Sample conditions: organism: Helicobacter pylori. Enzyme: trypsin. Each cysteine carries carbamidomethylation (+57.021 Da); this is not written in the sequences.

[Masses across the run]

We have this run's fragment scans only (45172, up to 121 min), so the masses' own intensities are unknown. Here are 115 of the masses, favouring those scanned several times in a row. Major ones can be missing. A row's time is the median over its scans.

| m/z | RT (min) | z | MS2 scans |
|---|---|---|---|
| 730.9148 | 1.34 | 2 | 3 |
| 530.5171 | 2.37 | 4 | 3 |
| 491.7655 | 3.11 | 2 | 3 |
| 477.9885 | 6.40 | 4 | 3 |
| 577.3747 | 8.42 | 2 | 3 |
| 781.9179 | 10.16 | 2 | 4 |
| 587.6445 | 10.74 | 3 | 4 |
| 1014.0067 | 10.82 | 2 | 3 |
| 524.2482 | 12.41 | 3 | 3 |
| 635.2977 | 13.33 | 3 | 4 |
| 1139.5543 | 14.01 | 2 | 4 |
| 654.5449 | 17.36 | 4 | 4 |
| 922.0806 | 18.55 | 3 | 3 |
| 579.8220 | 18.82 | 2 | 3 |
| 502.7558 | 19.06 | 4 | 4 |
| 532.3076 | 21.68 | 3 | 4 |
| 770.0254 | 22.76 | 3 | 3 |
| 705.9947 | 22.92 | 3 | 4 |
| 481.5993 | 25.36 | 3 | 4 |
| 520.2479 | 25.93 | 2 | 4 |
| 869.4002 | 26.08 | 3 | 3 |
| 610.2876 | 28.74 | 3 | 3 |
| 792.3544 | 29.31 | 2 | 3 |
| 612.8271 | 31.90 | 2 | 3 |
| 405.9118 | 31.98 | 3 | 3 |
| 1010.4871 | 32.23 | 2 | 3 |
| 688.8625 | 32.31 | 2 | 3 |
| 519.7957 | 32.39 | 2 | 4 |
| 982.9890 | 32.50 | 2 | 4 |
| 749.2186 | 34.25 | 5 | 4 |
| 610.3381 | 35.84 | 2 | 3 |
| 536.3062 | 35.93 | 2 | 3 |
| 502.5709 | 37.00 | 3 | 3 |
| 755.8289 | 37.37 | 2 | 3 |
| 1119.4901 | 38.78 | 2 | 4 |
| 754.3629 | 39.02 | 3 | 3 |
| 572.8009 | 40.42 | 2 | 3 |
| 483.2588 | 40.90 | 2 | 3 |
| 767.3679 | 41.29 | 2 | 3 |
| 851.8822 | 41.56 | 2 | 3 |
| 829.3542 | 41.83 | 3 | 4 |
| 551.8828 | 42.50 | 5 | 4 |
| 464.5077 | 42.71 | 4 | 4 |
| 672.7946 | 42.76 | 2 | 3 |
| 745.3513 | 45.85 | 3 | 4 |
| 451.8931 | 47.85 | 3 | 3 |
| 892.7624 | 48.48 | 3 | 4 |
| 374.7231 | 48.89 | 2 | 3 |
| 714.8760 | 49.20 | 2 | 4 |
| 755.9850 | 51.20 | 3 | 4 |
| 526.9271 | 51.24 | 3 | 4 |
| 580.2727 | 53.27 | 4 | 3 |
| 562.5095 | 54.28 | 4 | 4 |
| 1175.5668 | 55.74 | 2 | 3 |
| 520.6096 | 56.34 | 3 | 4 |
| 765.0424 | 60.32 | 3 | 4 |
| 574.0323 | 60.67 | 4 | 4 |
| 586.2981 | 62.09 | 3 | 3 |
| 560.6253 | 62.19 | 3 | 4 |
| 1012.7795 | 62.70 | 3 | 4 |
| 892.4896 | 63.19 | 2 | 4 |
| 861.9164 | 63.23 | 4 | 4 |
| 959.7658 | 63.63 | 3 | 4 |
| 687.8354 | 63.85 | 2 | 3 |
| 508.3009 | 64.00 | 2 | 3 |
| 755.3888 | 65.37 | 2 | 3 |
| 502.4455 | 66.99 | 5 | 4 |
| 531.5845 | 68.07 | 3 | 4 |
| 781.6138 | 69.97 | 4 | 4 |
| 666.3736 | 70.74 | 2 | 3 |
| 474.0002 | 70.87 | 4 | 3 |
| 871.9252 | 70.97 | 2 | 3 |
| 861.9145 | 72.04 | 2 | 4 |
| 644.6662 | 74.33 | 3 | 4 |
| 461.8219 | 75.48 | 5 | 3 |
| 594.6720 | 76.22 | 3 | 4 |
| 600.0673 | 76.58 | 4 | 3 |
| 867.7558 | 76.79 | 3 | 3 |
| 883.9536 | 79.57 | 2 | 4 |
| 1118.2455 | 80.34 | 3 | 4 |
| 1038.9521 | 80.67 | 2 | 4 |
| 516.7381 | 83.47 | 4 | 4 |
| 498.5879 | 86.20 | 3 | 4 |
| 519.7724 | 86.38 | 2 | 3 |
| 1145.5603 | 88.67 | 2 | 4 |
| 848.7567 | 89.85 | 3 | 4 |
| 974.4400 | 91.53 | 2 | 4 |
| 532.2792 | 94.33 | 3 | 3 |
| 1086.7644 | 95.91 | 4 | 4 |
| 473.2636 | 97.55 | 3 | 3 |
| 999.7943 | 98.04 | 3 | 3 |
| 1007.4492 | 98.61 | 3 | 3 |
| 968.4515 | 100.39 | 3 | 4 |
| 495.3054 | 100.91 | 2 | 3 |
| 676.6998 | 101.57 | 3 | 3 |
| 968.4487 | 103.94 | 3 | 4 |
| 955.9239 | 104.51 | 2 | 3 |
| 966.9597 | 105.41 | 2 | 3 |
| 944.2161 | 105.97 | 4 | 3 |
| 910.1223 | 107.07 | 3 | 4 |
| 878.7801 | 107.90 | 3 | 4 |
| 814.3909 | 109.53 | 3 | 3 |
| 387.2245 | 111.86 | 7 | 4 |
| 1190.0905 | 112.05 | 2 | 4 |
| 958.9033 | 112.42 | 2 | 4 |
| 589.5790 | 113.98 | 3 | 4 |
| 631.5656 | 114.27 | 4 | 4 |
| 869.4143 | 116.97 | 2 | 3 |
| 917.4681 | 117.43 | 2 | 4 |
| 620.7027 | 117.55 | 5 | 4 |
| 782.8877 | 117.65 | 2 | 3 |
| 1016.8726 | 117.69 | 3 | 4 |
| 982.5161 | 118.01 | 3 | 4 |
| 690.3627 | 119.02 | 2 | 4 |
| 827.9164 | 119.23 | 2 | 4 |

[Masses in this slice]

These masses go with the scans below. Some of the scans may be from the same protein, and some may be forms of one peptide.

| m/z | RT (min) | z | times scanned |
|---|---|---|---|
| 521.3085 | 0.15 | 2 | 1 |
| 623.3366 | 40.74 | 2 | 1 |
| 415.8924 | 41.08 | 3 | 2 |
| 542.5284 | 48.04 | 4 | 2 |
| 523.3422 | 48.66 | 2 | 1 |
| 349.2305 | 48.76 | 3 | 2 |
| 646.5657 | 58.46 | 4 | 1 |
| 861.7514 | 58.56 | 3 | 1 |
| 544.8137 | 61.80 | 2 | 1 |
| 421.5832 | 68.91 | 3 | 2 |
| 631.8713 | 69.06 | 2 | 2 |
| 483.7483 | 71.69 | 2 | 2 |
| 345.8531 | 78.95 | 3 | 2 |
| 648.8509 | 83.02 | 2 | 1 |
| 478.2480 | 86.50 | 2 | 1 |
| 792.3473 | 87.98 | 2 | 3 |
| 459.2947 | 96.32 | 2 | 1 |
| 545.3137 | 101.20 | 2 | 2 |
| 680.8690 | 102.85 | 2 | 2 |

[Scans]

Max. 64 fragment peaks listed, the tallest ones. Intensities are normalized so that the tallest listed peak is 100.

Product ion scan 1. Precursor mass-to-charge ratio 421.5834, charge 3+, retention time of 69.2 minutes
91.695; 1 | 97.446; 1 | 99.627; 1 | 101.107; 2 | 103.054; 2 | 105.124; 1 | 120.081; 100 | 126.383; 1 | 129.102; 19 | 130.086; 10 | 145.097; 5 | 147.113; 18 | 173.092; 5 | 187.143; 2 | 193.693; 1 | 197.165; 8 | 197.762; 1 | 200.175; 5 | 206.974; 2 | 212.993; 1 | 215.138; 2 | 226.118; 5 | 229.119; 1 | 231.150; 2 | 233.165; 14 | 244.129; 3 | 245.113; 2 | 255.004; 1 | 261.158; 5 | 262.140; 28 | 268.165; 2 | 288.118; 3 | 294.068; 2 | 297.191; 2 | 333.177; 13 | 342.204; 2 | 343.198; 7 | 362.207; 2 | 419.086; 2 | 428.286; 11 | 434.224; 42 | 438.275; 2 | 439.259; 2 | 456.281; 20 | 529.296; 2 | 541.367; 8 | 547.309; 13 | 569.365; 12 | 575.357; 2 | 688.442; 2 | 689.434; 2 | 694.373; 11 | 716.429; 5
Top hit: KVDIIFITADK
Match confidence: very strong
Source protein: ATP synthase gamma chain (atpG, Q9ZK80)
Ion assignments: 101.107: a1; 120.081: imm. F; 129.102: y1-H2O; 130.086: y1-NH3; 145.097: TA-CO internal; 147.113: y1; 173.092: TA internal; 187.143: IT-CO internal; 200.175: a2; 215.138: IT internal; 229.119: DI internal; 233.165: IF-CO internal; 244.129: y2-H2O; 245.113: y2-NH3; 261.158: IF internal; 262.140: y2; 288.118: TAD internal; 333.177: y3; 342.204: DII internal; 343.198: b3; 362.207: FIT internal; 428.286: a4; 434.224: y4; 438.275: b4-H2O; 439.259: b4-NH3; 456.281: b4; 529.296: y5-H2O; 541.367: a5; 547.309: y5; 569.365: b5; 688.442: a6; 694.373: y6; 716.429: b6

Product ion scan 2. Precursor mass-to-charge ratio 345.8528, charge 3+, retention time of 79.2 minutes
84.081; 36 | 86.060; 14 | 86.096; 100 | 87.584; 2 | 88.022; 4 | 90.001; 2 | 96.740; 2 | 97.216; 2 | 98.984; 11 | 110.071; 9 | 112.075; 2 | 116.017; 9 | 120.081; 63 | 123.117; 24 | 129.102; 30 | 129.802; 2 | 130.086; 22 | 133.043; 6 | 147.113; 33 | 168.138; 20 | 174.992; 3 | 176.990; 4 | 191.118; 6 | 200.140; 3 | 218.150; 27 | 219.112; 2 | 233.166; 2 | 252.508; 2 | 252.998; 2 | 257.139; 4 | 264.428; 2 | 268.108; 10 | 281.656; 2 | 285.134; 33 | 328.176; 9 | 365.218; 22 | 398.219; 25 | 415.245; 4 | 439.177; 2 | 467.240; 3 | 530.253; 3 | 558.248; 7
Top hit: FHLCLFAK
Match confidence: very strong
Source protein: DNA polymerase III subunit alpha (dnaE, A0ABD7CDV3)
Ion assignments: 84.081: imm. K-NH3; 86.096: imm. L/I; 110.071: imm. H; 120.081: imm. F; 129.102: y1-H2O; 130.086: y1-NH3; 133.043: imm. C(cam); 147.113: y1; 191.118: FA-CO internal; 200.140: y2-H2O; 218.150: y2; 219.112: FA internal; 257.139: a2; 285.134: b2; 365.218: y3; 398.219: b3; 530.253: a4; 558.248: b4

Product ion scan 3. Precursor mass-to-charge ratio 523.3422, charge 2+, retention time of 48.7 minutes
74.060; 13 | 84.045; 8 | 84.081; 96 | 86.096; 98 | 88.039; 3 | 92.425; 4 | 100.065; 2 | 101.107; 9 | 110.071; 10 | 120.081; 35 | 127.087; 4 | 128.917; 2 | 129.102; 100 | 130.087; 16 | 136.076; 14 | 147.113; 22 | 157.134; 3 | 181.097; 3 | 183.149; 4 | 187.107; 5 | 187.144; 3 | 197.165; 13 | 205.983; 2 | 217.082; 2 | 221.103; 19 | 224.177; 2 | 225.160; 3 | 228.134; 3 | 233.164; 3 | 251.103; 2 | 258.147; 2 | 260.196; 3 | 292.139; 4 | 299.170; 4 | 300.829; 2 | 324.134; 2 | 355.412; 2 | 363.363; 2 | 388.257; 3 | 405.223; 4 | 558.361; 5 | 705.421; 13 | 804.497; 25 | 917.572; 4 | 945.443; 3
Top hit: KIVFGLGAIK
Match confidence: very strong
Source protein: DNA polymerase III subunit alpha (dnaE, A0ABD7CDV3)
Ion assignments: 84.081: imm. K-NH3; 86.096: imm. L/I; 101.107: a1; 120.081: imm. F; 129.102: y1-H2O; 130.087: y1-NH3; 147.113: y1; 224.177: b2-H2O; 225.160: b2-NH3; 228.134: GLG internal; 260.196: y2; 299.170: GLGA internal; 388.257: y4; 558.361: y6; 705.421: y7; 804.497: y8; 917.572: y9

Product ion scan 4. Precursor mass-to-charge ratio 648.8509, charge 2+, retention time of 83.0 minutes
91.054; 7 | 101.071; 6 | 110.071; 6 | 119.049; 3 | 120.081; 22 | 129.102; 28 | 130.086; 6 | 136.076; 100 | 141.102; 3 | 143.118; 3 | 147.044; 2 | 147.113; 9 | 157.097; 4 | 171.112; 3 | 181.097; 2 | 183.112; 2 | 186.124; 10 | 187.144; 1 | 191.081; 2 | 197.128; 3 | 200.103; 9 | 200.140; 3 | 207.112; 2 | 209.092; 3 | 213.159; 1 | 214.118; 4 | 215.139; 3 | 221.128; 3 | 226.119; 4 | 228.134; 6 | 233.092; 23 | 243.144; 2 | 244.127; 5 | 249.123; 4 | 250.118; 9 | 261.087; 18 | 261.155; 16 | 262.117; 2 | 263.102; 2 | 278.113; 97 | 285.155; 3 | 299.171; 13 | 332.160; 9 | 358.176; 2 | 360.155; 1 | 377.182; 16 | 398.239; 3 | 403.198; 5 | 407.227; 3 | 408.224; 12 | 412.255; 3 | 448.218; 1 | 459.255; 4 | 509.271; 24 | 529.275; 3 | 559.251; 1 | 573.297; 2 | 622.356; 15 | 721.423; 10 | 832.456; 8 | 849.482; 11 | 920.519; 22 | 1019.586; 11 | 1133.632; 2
Top hit: YNVAQVITFNK
Match confidence: very strong
Source protein: DNA polymerase III subunit alpha (dnaE, A0ABD7CDV3)
Ion assignments: 101.071: imm. Q; 120.081: imm. F; 129.102: y1-H2O; 130.086: y1-NH3; 136.076: imm. Y; 143.118: VA-CO internal; 147.113: y1; 171.112: VA internal; 186.124: NV-CO internal; 187.144: IT-CO internal; 197.128: IT-H2O internal; 200.103: AQ internal; 200.140: QV-CO internal; 213.159: VI internal; 214.118: NV internal; 215.139: IT internal; 221.128: TF-CO internal; 228.134: QV internal; 243.144: y2-H2O; 244.127: y2-NH3; 249.123: TF internal; 250.118: a2; 261.087: b2-NH3; 261.155: y2; 262.117: FN internal; 278.113: b2; 285.155: NVA internal; 299.171: VAQ internal; 360.155: b3-NH3; 377.182: b3; 398.239: VAQV internal; 408.224: y3; 412.255: AQVI internal; 448.218: b4; 509.271: y4; 559.251: b5-NH3; 622.356: y5; 721.423: y6; 832.456: y7-NH3; 849.482: y7; 920.519: y8; 1019.586: y9; 1133.632: y10

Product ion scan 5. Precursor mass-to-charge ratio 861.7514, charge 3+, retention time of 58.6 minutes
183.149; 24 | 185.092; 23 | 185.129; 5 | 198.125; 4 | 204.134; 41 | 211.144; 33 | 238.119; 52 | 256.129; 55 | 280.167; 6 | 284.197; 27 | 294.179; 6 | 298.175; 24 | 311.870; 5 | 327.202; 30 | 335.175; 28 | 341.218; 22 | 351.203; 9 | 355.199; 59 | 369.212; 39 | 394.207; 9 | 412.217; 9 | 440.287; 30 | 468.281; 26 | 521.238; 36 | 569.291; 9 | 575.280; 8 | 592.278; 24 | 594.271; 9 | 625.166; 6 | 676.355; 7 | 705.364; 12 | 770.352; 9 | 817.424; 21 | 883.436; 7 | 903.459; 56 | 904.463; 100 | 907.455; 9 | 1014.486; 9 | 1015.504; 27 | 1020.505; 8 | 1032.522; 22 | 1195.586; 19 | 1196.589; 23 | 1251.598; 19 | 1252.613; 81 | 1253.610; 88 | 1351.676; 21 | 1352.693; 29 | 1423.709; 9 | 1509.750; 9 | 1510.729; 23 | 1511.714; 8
Top hit: GIIASSACLQGEVNYHLNTHNER
Match confidence: weak
Source protein: DNA polymerase III subunit alpha (dnaE, A0ABD7CDV3), if the peptide is right
Ion assignments: 284.197: b3; 592.278: y9(2+); 770.352: y6; 883.436: y7; 907.455: b17(2+); 1020.505: y8

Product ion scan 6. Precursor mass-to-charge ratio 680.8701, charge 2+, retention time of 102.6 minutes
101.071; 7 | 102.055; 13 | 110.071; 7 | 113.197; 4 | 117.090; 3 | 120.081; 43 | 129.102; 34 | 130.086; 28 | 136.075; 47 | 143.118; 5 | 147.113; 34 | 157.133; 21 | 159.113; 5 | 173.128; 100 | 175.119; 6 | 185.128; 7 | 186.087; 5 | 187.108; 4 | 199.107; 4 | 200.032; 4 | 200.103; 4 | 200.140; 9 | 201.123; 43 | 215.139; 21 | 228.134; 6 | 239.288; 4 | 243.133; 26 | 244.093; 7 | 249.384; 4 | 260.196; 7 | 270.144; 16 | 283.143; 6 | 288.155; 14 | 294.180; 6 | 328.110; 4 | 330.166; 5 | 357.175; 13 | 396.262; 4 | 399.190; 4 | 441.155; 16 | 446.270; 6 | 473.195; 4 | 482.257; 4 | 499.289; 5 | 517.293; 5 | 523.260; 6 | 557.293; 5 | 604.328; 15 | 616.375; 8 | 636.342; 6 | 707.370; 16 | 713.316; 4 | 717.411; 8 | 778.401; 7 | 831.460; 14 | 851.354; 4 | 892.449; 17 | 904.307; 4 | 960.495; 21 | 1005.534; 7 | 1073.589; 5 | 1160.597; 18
Top hit: SLSLENLSEQIK
Match confidence: very strong
Source protein: Uncharacterized protein (DD751_03785, A0A496H4M8)
Ion assignments: 101.071: imm. Q; 102.055: imm. E; 129.102: y1-H2O; 130.086: y1-NH3; 147.113: y1; 173.128: a2; 200.140: NL-CO internal; 201.123: b2; 215.139: LE-CO internal; 228.134: NL internal; 243.133: LE internal; 244.093: EN internal; 260.196: y2; 270.144: b3-H2O; 288.155: b3; 330.166: SLE internal; 357.175: LEN internal; 499.289: y4-H2O; 517.293: y4; 604.328: y5; 717.411: y6; 831.460: y7; 960.495: y8; 1073.589: y9

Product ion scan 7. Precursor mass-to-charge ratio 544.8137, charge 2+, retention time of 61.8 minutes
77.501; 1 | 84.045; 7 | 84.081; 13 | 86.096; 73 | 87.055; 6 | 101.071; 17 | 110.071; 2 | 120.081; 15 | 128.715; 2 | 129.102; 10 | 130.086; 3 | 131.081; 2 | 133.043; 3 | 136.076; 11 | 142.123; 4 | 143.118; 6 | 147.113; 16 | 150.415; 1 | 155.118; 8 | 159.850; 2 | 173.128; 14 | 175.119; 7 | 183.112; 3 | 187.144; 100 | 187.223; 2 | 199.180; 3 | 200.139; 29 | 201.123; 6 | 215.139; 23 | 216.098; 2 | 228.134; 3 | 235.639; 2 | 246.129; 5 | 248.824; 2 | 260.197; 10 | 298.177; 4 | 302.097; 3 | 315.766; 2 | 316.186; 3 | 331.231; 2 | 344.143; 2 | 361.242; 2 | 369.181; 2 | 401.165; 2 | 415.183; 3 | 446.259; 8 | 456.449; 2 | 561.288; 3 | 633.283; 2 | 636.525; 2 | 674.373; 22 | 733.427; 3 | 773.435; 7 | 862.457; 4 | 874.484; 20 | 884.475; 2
Top hit: TLTVIDDALK
Match confidence: very strong
Source protein: DNA polymerase III subunit alpha (dnaE, A0ABD7CDV3)
Ion assignments: 84.081: imm. K-NH3; 86.096: imm. L/I; 129.102: y1-H2O; 130.086: y1-NH3; 147.113: y1; 173.128: TV-CO internal; 183.112: TV-H2O internal; 187.144: a2; 201.123: TV internal; 215.139: b2; 260.197: y2; 298.177: b3-H2O; 302.097: DDA internal; 316.186: b3; 331.231: y3; 344.143: IDD internal; 415.183: IDDA internal; 446.259: y4; 561.288: y5; 674.373: y6; 773.435: y7; 874.484: y8

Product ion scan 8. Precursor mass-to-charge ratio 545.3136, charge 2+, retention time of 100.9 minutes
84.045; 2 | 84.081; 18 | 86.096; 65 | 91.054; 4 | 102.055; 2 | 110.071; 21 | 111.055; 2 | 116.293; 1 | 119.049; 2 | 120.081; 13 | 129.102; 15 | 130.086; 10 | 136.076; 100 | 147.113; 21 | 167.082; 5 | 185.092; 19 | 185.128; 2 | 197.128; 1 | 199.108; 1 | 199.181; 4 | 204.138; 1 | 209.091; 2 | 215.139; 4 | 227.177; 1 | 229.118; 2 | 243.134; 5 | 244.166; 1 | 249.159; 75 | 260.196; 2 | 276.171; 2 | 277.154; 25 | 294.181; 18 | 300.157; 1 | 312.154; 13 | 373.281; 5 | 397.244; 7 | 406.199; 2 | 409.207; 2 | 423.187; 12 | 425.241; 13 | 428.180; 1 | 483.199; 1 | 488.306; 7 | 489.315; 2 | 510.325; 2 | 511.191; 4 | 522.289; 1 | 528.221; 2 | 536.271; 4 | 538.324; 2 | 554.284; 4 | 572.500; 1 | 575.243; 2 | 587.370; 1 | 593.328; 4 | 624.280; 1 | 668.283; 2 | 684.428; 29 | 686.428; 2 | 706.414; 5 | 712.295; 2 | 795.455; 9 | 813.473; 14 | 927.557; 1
Top hit: YLEPVDLIK
Match confidence: very strong
Source protein: DNA polymerase III subunit alpha (dnaE, A0ABD7CDV3)
Ion assignments: 84.045: imm. E-H2O; 84.081: imm. K-NH3; 86.096: imm. L/I; 102.055: imm. E; 129.102: y1-H2O; 130.086: y1-NH3; 136.076: imm. Y; 147.113: y1; 197.128: PV internal; 199.181: LI-CO internal; 215.139: LE-CO internal; 227.177: LI internal; 229.118: DL internal; 243.134: LE internal; 249.159: a2; 260.196: y2; 277.154: b2; 312.154: PVD internal; 373.281: y3; 406.199: b3; 425.241: PVDL internal; 488.306: y4; 538.324: PVDLI internal; 587.370: y5; 684.428: y6; 795.455: y7-H2O; 813.473: y7

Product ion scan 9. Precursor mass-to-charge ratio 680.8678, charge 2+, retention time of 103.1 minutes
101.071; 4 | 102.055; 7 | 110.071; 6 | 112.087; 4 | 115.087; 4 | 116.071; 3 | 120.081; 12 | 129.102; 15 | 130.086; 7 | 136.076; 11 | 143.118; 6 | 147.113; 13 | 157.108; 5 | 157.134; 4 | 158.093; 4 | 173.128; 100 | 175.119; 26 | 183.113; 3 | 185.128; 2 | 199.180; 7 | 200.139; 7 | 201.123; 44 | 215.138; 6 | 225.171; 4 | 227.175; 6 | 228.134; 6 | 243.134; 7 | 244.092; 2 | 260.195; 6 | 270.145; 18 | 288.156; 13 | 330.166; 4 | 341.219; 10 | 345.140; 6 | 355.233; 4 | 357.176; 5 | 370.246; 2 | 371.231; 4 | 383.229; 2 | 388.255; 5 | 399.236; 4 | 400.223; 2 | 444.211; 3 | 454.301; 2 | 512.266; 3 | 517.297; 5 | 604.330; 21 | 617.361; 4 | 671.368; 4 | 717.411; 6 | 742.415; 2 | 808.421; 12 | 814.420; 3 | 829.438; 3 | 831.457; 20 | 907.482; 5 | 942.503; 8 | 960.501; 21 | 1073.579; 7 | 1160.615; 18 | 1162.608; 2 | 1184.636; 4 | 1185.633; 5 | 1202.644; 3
Same precursor as scan 6. Recurring here: scan 6's y1, y2, y4, y5, y6, y7, y8 and y9.
Top hit: SLSLENLSEQIK
Match confidence: very strong
Source protein: Uncharacterized protein (DD751_03785, A0A496H4M8)
Ion assignments: 101.071: imm. Q; 102.055: imm. E; 129.102: y1-H2O; 130.086: y1-NH3; 147.113: y1; 173.128: a2; 183.113: b2-H2O; 200.139: NL-CO internal; 201.123: b2; 215.138: LE-CO internal; 228.134: NL internal; 243.134: LE internal; 244.092: EN internal; 260.195: y2; 270.145: b3-H2O; 288.156: b3; 330.166: SLE internal; 345.140: SEQ internal; 357.176: LEN internal; 370.246: y3-H2O; 371.231: y3-NH3; 383.229: b4-H2O; 388.255: y3; 444.211: SLEN internal; 512.266: b5-H2O; 517.297: y4; 604.330: y5; 717.411: y6; 831.457: y7; 960.501: y8; 1073.579: y9; 1160.615: y10

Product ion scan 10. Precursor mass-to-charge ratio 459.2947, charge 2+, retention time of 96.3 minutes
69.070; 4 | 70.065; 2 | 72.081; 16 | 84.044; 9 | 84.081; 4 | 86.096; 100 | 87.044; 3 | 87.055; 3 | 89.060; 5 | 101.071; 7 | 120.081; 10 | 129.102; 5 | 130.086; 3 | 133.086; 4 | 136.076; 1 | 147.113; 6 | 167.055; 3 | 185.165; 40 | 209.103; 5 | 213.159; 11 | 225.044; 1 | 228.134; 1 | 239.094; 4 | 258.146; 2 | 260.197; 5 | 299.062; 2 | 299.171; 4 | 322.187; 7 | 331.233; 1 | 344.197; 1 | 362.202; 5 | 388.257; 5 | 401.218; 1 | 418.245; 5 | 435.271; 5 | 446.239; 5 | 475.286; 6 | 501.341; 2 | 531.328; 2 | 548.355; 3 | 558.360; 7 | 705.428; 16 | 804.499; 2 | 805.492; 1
Compared with scan 3, this peptide measures about 128.10 Da lighter. The peaks in common include that scan's y1, y2, y4, y6, y7 and y8.
Top hit: IVFGLGAIK
Match confidence: very strong
Source protein: DNA polymerase III subunit alpha (dnaE, A0ABD7CDV3)
Ion assignments: 72.081: imm. V; 84.081: imm. K-NH3; 86.096: imm. L/I; 120.081: imm. F; 129.102: y1-H2O; 130.086: y1-NH3; 147.113: y1; 185.165: a2; 213.159: b2; 228.134: GLG internal; 260.197: y2; 299.171: GLGA internal; 331.233: y3; 388.257: y4; 501.341: y5; 558.360: y6; 705.428: y7; 804.499: y8
Probable second peptide in the scan: AHLLLQNILSQK (3+), giving 209.103: b2; 322.187: b3; 362.202: y3; 435.271: b4; 475.286: y4; 548.355: b5

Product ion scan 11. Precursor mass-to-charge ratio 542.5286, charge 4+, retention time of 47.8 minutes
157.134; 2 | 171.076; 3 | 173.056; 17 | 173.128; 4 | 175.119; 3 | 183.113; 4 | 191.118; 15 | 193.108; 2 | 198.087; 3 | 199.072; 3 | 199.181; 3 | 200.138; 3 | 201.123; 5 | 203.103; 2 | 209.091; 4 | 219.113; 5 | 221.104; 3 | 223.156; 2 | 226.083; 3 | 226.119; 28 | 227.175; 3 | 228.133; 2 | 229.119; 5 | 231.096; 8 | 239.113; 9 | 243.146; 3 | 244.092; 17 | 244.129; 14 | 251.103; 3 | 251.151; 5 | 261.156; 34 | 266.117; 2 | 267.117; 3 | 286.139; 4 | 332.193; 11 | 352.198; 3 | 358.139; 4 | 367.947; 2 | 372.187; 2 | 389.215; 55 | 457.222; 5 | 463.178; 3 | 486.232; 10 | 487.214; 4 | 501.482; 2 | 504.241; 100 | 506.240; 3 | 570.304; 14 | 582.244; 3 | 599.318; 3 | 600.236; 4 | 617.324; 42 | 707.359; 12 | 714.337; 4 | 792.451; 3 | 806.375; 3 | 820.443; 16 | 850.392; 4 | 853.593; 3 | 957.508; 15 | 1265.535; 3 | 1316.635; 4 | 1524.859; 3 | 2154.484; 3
Top hit: AFTHLHLHTEYSLLDGANK
Match confidence: very strong
Source protein: DNA polymerase III subunit alpha (dnaE, A0ABD7CDV3)
Ion assignments: 173.056: DG internal; 173.128: SL-CO internal; 183.113: SL-H2O internal; 191.118: a2; 199.181: LL-CO internal; 201.123: SL internal; 203.103: TE-CO internal; 219.113: b2; 221.104: TH-H2O internal; 223.156: HL-CO internal; 227.175: LL internal; 229.119: LD internal; 231.096: TE internal; 239.113: TH internal; 243.146: y2-H2O; 244.092: DGA internal; 244.129: y2-NH3; 251.103: YS internal; 251.151: HL internal; 261.156: y2; 286.139: LDG internal; 332.193: y3; 352.198: THL internal; 358.139: DGAN internal; 372.187: y4-NH3; 389.215: y4; 457.222: b4; 486.232: y5-H2O; 487.214: y5-NH3; 504.241: y5; 570.304: b5; 599.318: y6-H2O; 617.324: y6; 707.359: b6; 792.451: a7; 820.443: b7; 957.508: b8

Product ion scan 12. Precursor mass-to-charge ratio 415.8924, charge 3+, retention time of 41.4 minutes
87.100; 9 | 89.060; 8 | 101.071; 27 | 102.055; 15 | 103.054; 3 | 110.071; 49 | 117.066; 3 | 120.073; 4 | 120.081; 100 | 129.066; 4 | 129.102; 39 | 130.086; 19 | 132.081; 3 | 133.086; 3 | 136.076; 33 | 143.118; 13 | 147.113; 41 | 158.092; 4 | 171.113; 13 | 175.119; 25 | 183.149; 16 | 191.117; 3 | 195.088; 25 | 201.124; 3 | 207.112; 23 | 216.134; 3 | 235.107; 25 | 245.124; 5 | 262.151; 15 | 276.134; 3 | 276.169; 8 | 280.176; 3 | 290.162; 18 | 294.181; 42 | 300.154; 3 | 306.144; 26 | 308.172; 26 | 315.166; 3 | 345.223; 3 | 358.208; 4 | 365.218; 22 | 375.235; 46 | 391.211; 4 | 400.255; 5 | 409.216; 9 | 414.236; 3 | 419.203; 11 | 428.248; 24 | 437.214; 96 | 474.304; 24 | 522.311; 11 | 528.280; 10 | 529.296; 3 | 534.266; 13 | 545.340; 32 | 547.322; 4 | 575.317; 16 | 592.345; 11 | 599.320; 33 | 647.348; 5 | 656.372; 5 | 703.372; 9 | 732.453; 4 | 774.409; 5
Top hit: HGIEPIAYAFK
Match confidence: very strong
Source protein: DNA polymerase III subunit alpha (dnaE, A0ABD7CDV3)
Ion assignments: 102.055: imm. E; 110.071: imm. H; 120.081: imm. F; 129.102: y1-H2O; 130.086: y1-NH3; 136.076: imm. Y; 143.118: GI-CO internal; 147.113: y1; 171.113: GI internal; 195.088: b2; 207.112: AY-CO internal; 235.107: AY internal; 276.169: y2-H2O; 280.176: a3; 290.162: b3-H2O; 294.181: y2; 300.154: GIE internal; 306.144: AYA internal; 308.172: b3; 365.218: y3; 409.216: a4; 419.203: b4-H2O; 437.214: b4; 528.280: y4; 534.266: b5; 599.320: y5; 647.348: b6
Probable second peptide in the scan: KGEIFQAVLSR (3+), giving 175.119: y1; 262.151: y2; 315.166: b3; 375.235: y3; 428.248: b4; 474.304: y4; 545.340: y5; 575.317: b5; 774.409: b7

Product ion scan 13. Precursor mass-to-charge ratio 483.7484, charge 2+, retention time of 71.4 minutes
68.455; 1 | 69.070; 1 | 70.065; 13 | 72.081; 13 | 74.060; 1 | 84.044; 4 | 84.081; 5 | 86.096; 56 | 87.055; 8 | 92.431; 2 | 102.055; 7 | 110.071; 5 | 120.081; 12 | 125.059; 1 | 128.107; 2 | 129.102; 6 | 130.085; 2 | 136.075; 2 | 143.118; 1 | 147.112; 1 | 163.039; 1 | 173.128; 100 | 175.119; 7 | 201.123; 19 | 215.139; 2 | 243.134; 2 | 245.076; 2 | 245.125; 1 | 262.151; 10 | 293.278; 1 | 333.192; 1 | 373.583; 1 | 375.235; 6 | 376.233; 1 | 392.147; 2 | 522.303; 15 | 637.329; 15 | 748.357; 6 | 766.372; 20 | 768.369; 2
Top hit: SLEDFISR
Match confidence: very strong
Source protein: DNA polymerase III subunit alpha (dnaE, A0ABD7CDV3)
Ion assignments: 84.044: imm. E-H2O; 86.096: imm. L/I; 102.055: imm. E; 120.081: imm. F; 173.128: a2; 175.119: y1; 201.123: b2; 215.139: LE-CO internal; 243.134: LE internal; 245.076: ED internal; 245.125: y2-NH3; 262.151: y2; 375.235: y3; 392.147: EDF internal; 522.303: y4; 637.329: y5; 748.357: y6-H2O; 766.372: y6

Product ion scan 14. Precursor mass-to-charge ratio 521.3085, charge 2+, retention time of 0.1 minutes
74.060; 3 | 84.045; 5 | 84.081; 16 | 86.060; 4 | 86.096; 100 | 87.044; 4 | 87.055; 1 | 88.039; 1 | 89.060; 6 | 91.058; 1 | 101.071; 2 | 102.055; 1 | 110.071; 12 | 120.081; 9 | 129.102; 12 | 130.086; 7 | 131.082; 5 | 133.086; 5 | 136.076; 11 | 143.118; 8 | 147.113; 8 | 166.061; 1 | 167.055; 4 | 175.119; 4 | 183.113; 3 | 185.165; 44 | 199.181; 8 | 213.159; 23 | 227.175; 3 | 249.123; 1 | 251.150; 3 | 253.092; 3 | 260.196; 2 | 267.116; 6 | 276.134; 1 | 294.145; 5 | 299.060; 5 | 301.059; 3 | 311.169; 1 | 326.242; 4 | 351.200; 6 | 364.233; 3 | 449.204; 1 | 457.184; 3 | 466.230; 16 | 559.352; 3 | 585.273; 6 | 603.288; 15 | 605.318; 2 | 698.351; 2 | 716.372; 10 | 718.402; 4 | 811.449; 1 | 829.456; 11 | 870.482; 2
Top hit: VIIIHN(deam)GFK
Match confidence: very strong
Source protein: ATP synthase gamma chain (atpG, Q9ZK80)
Ion assignments: 84.081: imm. K-NH3; 86.096: imm. L/I; 110.071: imm. H; 120.081: imm. F; 129.102: y1-H2O; 130.086: y1-NH3; 147.113: y1; 185.165: a2; 199.181: II-CO internal; 213.159: b2; 227.175: II internal; 251.150: IH internal; 253.092: HN(deam) internal; 326.242: b3; 351.200: y3; 364.233: IIH internal; 449.204: y4-NH3; 457.184: HN(deam)GF internal; 466.230: y4; 603.288: y5; 716.372: y6; 829.456: y7

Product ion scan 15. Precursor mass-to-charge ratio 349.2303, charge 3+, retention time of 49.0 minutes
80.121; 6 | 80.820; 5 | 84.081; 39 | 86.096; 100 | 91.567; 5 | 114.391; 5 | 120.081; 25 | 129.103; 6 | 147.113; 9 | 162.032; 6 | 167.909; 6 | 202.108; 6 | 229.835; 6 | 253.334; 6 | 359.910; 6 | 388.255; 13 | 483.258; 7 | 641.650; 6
Top hit: KIVFGLGAIK
Match confidence: weak
Source protein: DNA polymerase III subunit alpha (dnaE, A0ABD7CDV3), if the peptide is right
Ion assignments: 84.081: imm. K-NH3; 86.096: imm. L/I; 120.081: imm. F; 129.103: y1-H2O; 147.113: y1; 388.255: y4

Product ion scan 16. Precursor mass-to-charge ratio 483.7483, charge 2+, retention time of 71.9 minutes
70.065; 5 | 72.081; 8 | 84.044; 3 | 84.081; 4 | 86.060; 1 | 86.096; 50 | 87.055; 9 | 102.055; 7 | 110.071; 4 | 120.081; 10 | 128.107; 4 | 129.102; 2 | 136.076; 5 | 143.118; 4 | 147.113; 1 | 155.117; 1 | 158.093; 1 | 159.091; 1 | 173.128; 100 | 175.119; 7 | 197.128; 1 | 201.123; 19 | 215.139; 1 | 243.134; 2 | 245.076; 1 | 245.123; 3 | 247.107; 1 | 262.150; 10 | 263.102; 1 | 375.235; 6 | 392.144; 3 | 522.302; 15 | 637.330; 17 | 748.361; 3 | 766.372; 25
The same precursor as scan 13. Shared peaks include that scan's b2, y1, y2, y3, y4, y5 and y6.
Top hit: SLEDFISR
Match confidence: very strong
Source protein: DNA polymerase III subunit alpha (dnaE, A0ABD7CDV3)
Ion assignments: 84.044: imm. E-H2O; 86.096: imm. L/I; 102.055: imm. E; 120.081: imm. F; 158.093: y1-NH3; 173.128: a2; 175.119: y1; 201.123: b2; 215.139: LE-CO internal; 243.134: LE internal; 245.076: ED internal; 245.123: y2-NH3; 262.150: y2; 263.102: DF internal; 375.235: y3; 392.144: EDF internal; 522.302: y4; 637.330: y5; 748.361: y6-H2O; 766.372: y6

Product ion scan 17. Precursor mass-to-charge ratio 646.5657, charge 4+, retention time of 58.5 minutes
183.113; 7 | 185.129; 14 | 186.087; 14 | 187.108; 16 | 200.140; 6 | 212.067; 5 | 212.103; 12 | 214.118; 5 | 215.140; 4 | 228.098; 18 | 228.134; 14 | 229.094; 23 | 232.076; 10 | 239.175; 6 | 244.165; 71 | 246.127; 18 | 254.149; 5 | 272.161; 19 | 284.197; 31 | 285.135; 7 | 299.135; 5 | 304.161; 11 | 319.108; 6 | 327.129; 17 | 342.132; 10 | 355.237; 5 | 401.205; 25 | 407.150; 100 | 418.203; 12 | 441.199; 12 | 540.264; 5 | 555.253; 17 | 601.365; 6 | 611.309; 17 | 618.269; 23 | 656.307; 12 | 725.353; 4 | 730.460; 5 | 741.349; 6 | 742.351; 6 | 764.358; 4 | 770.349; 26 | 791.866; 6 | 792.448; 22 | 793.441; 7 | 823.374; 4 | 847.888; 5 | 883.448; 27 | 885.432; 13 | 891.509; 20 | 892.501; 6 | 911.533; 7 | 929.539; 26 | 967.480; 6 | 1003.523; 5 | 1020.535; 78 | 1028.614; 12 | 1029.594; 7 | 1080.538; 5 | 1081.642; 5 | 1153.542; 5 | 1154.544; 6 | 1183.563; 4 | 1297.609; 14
Top hit: GIIASSACLQGEVNYHLNTHNER
Match confidence: very strong
Source protein: DNA polymerase III subunit alpha (dnaE, A0ABD7CDV3)
Ion assignments: 284.197: b3; 304.161: y2; 355.237: b4; 418.203: y3; 555.253: y4; 656.307: y5; 742.351: b8-H2O; 770.349: y6; 791.866: y13(2+); 883.448: y7; 1183.563: y9; 1297.609: y10

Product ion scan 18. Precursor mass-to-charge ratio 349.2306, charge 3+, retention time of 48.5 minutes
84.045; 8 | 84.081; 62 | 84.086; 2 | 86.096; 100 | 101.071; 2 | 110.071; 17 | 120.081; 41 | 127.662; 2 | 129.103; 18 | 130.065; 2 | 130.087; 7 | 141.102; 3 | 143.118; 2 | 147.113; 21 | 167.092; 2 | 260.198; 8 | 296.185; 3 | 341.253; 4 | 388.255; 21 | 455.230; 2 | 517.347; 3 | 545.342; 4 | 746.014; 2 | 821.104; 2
Same neutral mass as scan 3, in a different charge state and at about the same time. The peaks in common include scan 3's y1, y2 and y4.
Top hit: KIVFGLGAIK
Match confidence: very strong
Source protein: DNA polymerase III subunit alpha (dnaE, A0ABD7CDV3)
Ion assignments: 84.081: imm. K-NH3; 86.096: imm. L/I; 120.081: imm. F; 129.103: y1-H2O; 130.087: y1-NH3; 147.113: y1; 260.198: y2; 341.253: b3; 388.255: y4; 517.347: a5; 545.342: b5

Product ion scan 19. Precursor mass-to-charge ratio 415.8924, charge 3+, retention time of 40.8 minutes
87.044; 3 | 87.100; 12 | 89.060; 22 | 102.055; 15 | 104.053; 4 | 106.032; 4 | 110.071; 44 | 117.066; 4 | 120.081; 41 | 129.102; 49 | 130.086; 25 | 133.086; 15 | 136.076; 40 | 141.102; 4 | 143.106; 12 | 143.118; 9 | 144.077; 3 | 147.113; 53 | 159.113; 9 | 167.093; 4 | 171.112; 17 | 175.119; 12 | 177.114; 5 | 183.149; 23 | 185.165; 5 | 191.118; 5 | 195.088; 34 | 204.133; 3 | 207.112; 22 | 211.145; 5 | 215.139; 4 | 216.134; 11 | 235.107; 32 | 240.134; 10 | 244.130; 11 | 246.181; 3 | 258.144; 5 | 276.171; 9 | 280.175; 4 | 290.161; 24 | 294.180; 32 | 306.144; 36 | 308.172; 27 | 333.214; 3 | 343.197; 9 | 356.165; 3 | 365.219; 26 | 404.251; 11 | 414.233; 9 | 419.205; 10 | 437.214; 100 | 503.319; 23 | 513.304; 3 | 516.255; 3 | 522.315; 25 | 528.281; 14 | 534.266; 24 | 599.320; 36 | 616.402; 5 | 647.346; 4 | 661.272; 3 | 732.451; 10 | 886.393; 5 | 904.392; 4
The same precursor as scan 12. Recurring here: that scan's b4, b5, b6, y1, y2, y3, y4 and y5.
Top hit: HGIEPIAYAFK
Match confidence: very strong
Source protein: DNA polymerase III subunit alpha (dnaE, A0ABD7CDV3)
Ion assignments: 102.055: imm. E; 110.071: imm. H; 120.081: imm. F; 129.102: y1-H2O; 130.086: y1-NH3; 136.076: imm. Y; 143.118: GI-CO internal; 147.113: y1; 167.093: a2; 171.112: GI internal; 183.149: PI-CO internal; 195.088: b2; 207.112: AY-CO internal; 211.145: PI internal; 235.107: AY internal; 276.171: y2-H2O; 280.175: a3; 290.161: b3-H2O; 294.180: y2; 306.144: AYA internal; 308.172: b3; 365.219: y3; 419.205: b4-H2O; 437.214: b4; 516.255: b5-H2O; 528.281: y4; 534.266: b5; 599.320: y5; 647.346: b6

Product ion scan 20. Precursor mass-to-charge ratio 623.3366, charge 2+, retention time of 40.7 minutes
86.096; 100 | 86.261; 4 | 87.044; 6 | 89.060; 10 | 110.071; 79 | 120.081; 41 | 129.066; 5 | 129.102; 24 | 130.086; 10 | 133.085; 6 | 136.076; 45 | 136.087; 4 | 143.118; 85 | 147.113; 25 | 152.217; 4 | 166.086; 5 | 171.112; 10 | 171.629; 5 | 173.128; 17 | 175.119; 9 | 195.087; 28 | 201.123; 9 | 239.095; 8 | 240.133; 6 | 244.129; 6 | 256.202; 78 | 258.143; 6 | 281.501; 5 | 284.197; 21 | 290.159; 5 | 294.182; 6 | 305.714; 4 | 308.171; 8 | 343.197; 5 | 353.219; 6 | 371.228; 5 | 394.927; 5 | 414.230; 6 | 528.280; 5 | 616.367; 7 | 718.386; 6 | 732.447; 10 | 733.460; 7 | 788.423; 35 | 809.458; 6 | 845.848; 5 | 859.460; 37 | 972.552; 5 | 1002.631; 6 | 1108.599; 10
The same neutral mass as scan 12, in a different charge state. Recurring here: scan 12's b2, b3, y1, y2 and y4.
Top hit: HGIEPIAYAFK
Match confidence: very strong
Source protein: DNA polymerase III subunit alpha (dnaE, A0ABD7CDV3)
Ion assignments: 86.096: imm. L/I; 110.071: imm. H; 120.081: imm. F; 129.102: y1-H2O; 130.086: y1-NH3; 136.076: imm. Y; 143.118: GI-CO internal; 147.113: y1; 171.112: GI internal; 195.087: b2; 290.159: b3-H2O; 294.182: y2; 308.171: b3; 528.280: y4; 718.386: b7; 809.458: y7; 1108.599: y10

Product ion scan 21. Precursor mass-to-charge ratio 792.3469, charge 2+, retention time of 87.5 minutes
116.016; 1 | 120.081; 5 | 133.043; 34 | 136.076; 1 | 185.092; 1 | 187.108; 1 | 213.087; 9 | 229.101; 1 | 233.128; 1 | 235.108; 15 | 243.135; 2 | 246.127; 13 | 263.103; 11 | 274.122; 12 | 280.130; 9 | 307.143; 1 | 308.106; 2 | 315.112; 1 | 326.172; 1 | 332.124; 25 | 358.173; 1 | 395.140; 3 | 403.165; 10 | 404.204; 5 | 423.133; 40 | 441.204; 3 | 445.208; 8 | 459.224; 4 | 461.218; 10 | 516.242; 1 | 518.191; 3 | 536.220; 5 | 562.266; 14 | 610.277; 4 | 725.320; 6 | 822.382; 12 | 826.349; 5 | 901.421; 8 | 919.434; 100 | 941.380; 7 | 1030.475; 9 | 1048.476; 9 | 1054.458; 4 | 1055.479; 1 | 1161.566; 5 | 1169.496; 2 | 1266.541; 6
Top hit: VSMPDIDTDFCQR
Match confidence: strong
Source protein: DNA polymerase III subunit alpha (dnaE, A0ABD7CDV3)
Ion assignments: 120.081: imm. F; 133.043: imm. C(cam); 187.108: b2; 610.277: y4; 826.349: y6; 941.380: y7; 1054.458: y8; 1169.496: y9; 1266.541: y10

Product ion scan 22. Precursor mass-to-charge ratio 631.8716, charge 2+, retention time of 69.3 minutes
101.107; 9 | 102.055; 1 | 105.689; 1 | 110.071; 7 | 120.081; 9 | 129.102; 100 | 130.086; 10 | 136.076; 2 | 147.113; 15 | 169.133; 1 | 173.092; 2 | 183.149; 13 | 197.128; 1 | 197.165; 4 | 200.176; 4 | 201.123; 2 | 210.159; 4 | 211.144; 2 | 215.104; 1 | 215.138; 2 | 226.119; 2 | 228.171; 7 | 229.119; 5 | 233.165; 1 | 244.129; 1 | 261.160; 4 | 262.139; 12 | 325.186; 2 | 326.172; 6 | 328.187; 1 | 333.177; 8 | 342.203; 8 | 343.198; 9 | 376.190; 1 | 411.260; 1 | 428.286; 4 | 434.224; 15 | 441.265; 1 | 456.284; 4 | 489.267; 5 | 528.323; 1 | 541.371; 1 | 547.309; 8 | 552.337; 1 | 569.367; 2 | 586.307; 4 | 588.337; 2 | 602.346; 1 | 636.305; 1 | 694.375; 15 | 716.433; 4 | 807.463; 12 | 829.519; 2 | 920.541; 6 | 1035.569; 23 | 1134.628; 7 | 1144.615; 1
Same neutral mass as scan 1, in a different charge state and at about the same time. Recurring here: scan 1's b5, b6, y1, y2, y3, y4, y5 and y6.
Top hit: KVDIIFITADK
Match confidence: very strong
Source protein: ATP synthase gamma chain (atpG, Q9ZK80)
Ion assignments: 101.107: a1; 120.081: imm. F; 129.102: y1-H2O; 130.086: y1-NH3; 147.113: y1; 173.092: TA internal; 197.128: IT-H2O internal; 200.176: a2; 201.123: DI-CO internal; 210.159: b2-H2O; 211.144: b2-NH3; 215.104: VD internal; 215.138: IT internal; 228.171: b2; 229.119: DI internal; 233.165: IF-CO internal; 244.129: y2-H2O; 261.160: IF internal; 262.139: y2; 325.186: b3-H2O; 326.172: b3-NH3; 328.187: VDI internal; 333.177: y3; 342.203: DII internal; 343.198: b3; 428.286: a4; 434.224: y4; 456.284: b4; 541.371: a5; 547.309: y5; 552.337: b5-NH3; 569.367: b5; 694.375: y6; 716.433: b6; 807.463: y7; 829.519: b7; 920.541: y8; 1035.569: y9; 1134.628: y10

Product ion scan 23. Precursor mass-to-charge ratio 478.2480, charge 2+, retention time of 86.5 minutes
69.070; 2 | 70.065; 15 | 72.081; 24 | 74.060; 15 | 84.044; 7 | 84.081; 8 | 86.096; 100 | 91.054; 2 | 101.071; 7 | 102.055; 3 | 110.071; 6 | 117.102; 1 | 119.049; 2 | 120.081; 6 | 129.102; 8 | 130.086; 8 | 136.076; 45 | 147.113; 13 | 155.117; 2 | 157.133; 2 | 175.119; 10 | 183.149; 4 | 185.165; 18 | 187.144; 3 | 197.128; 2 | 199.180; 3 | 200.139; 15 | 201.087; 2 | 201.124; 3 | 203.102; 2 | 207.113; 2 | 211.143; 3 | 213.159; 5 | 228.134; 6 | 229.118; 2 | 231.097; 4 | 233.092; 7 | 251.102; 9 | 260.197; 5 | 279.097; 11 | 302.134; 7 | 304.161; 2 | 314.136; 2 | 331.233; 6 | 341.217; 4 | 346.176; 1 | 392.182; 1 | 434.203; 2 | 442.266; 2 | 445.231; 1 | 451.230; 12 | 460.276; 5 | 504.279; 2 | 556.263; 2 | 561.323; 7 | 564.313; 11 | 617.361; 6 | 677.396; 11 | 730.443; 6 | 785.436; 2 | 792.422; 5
Top hit: YDLLFER
Match confidence: very strong
Source protein: DNA polymerase III subunit alpha (dnaE, A0ABD7CDV3)
Ion assignments: 84.044: imm. E-H2O; 86.096: imm. L/I; 102.055: imm. E; 120.081: imm. F; 136.076: imm. Y; 175.119: y1; 201.124: DL-CO internal; 229.118: DL internal; 251.102: a2; 279.097: b2; 304.161: y2; 392.182: b3; 434.203: y3-NH3; 451.230: y3; 564.313: y4; 677.396: y5; 792.422: y6

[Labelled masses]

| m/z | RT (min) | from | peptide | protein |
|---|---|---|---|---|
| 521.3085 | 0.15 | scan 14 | VIIIHN(deam)GFK | atpG |
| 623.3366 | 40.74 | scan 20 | HGIEPIAYAFK | dnaE |
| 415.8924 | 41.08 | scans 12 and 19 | HGIEPIAYAFK | dnaE |
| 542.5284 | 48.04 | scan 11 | AFTHLHLHTEYSLLDGANK | dnaE |
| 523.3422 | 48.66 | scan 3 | KIVFGLGAIK | dnaE |
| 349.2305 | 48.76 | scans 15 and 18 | KIVFGLGAIK | dnaE |
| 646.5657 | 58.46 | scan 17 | GIIASSACLQGEVNYHLNTHNER | dnaE |
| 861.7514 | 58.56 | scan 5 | GIIASSACLQGEVNYHLNTHNER (uncertain) | dnaE, if the peptide is right |
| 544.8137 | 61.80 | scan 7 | TLTVIDDALK | dnaE |
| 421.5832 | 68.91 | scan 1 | KVDIIFITADK | atpG |
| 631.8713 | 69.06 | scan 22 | KVDIIFITADK | atpG |
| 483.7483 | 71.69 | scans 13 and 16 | SLEDFISR | dnaE |
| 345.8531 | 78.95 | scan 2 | FHLCLFAK | dnaE |
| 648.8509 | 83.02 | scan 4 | YNVAQVITFNK | dnaE |
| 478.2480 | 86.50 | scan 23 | YDLLFER | dnaE |
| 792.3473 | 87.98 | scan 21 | VSMPDIDTDFCQR | dnaE |
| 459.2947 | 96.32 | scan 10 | IVFGLGAIK | dnaE |
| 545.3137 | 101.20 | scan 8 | YLEPVDLIK | dnaE |
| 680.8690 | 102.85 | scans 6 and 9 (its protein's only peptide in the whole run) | SLSLENLSEQIK | Uncharacterized protein (A0A496H4M8) (rests on one peptide) |

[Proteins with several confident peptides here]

- Scans 1, 14 and 22: 2 peptides of ATP synthase gamma chain (atpG, Q9ZK80). These scans cover residues 83-93 and 176-184 of its 301 residues.
- Scans 2, 3, 4, 7, 8, 10, 11, 12, 13, 16, 17, 18, 19, 20, 21 and 23: 12 peptides of DNA polymerase III subunit alpha (dnaE, A0ABD7CDV3). These scans cover residues 6-24, 88-95, 132-154, 408-414, 421-433, 449-459, 580-588, 596-605, 687-697, 864-873 and 894-901 of its 1211 residues. Scans 5 and 15 may belong here too.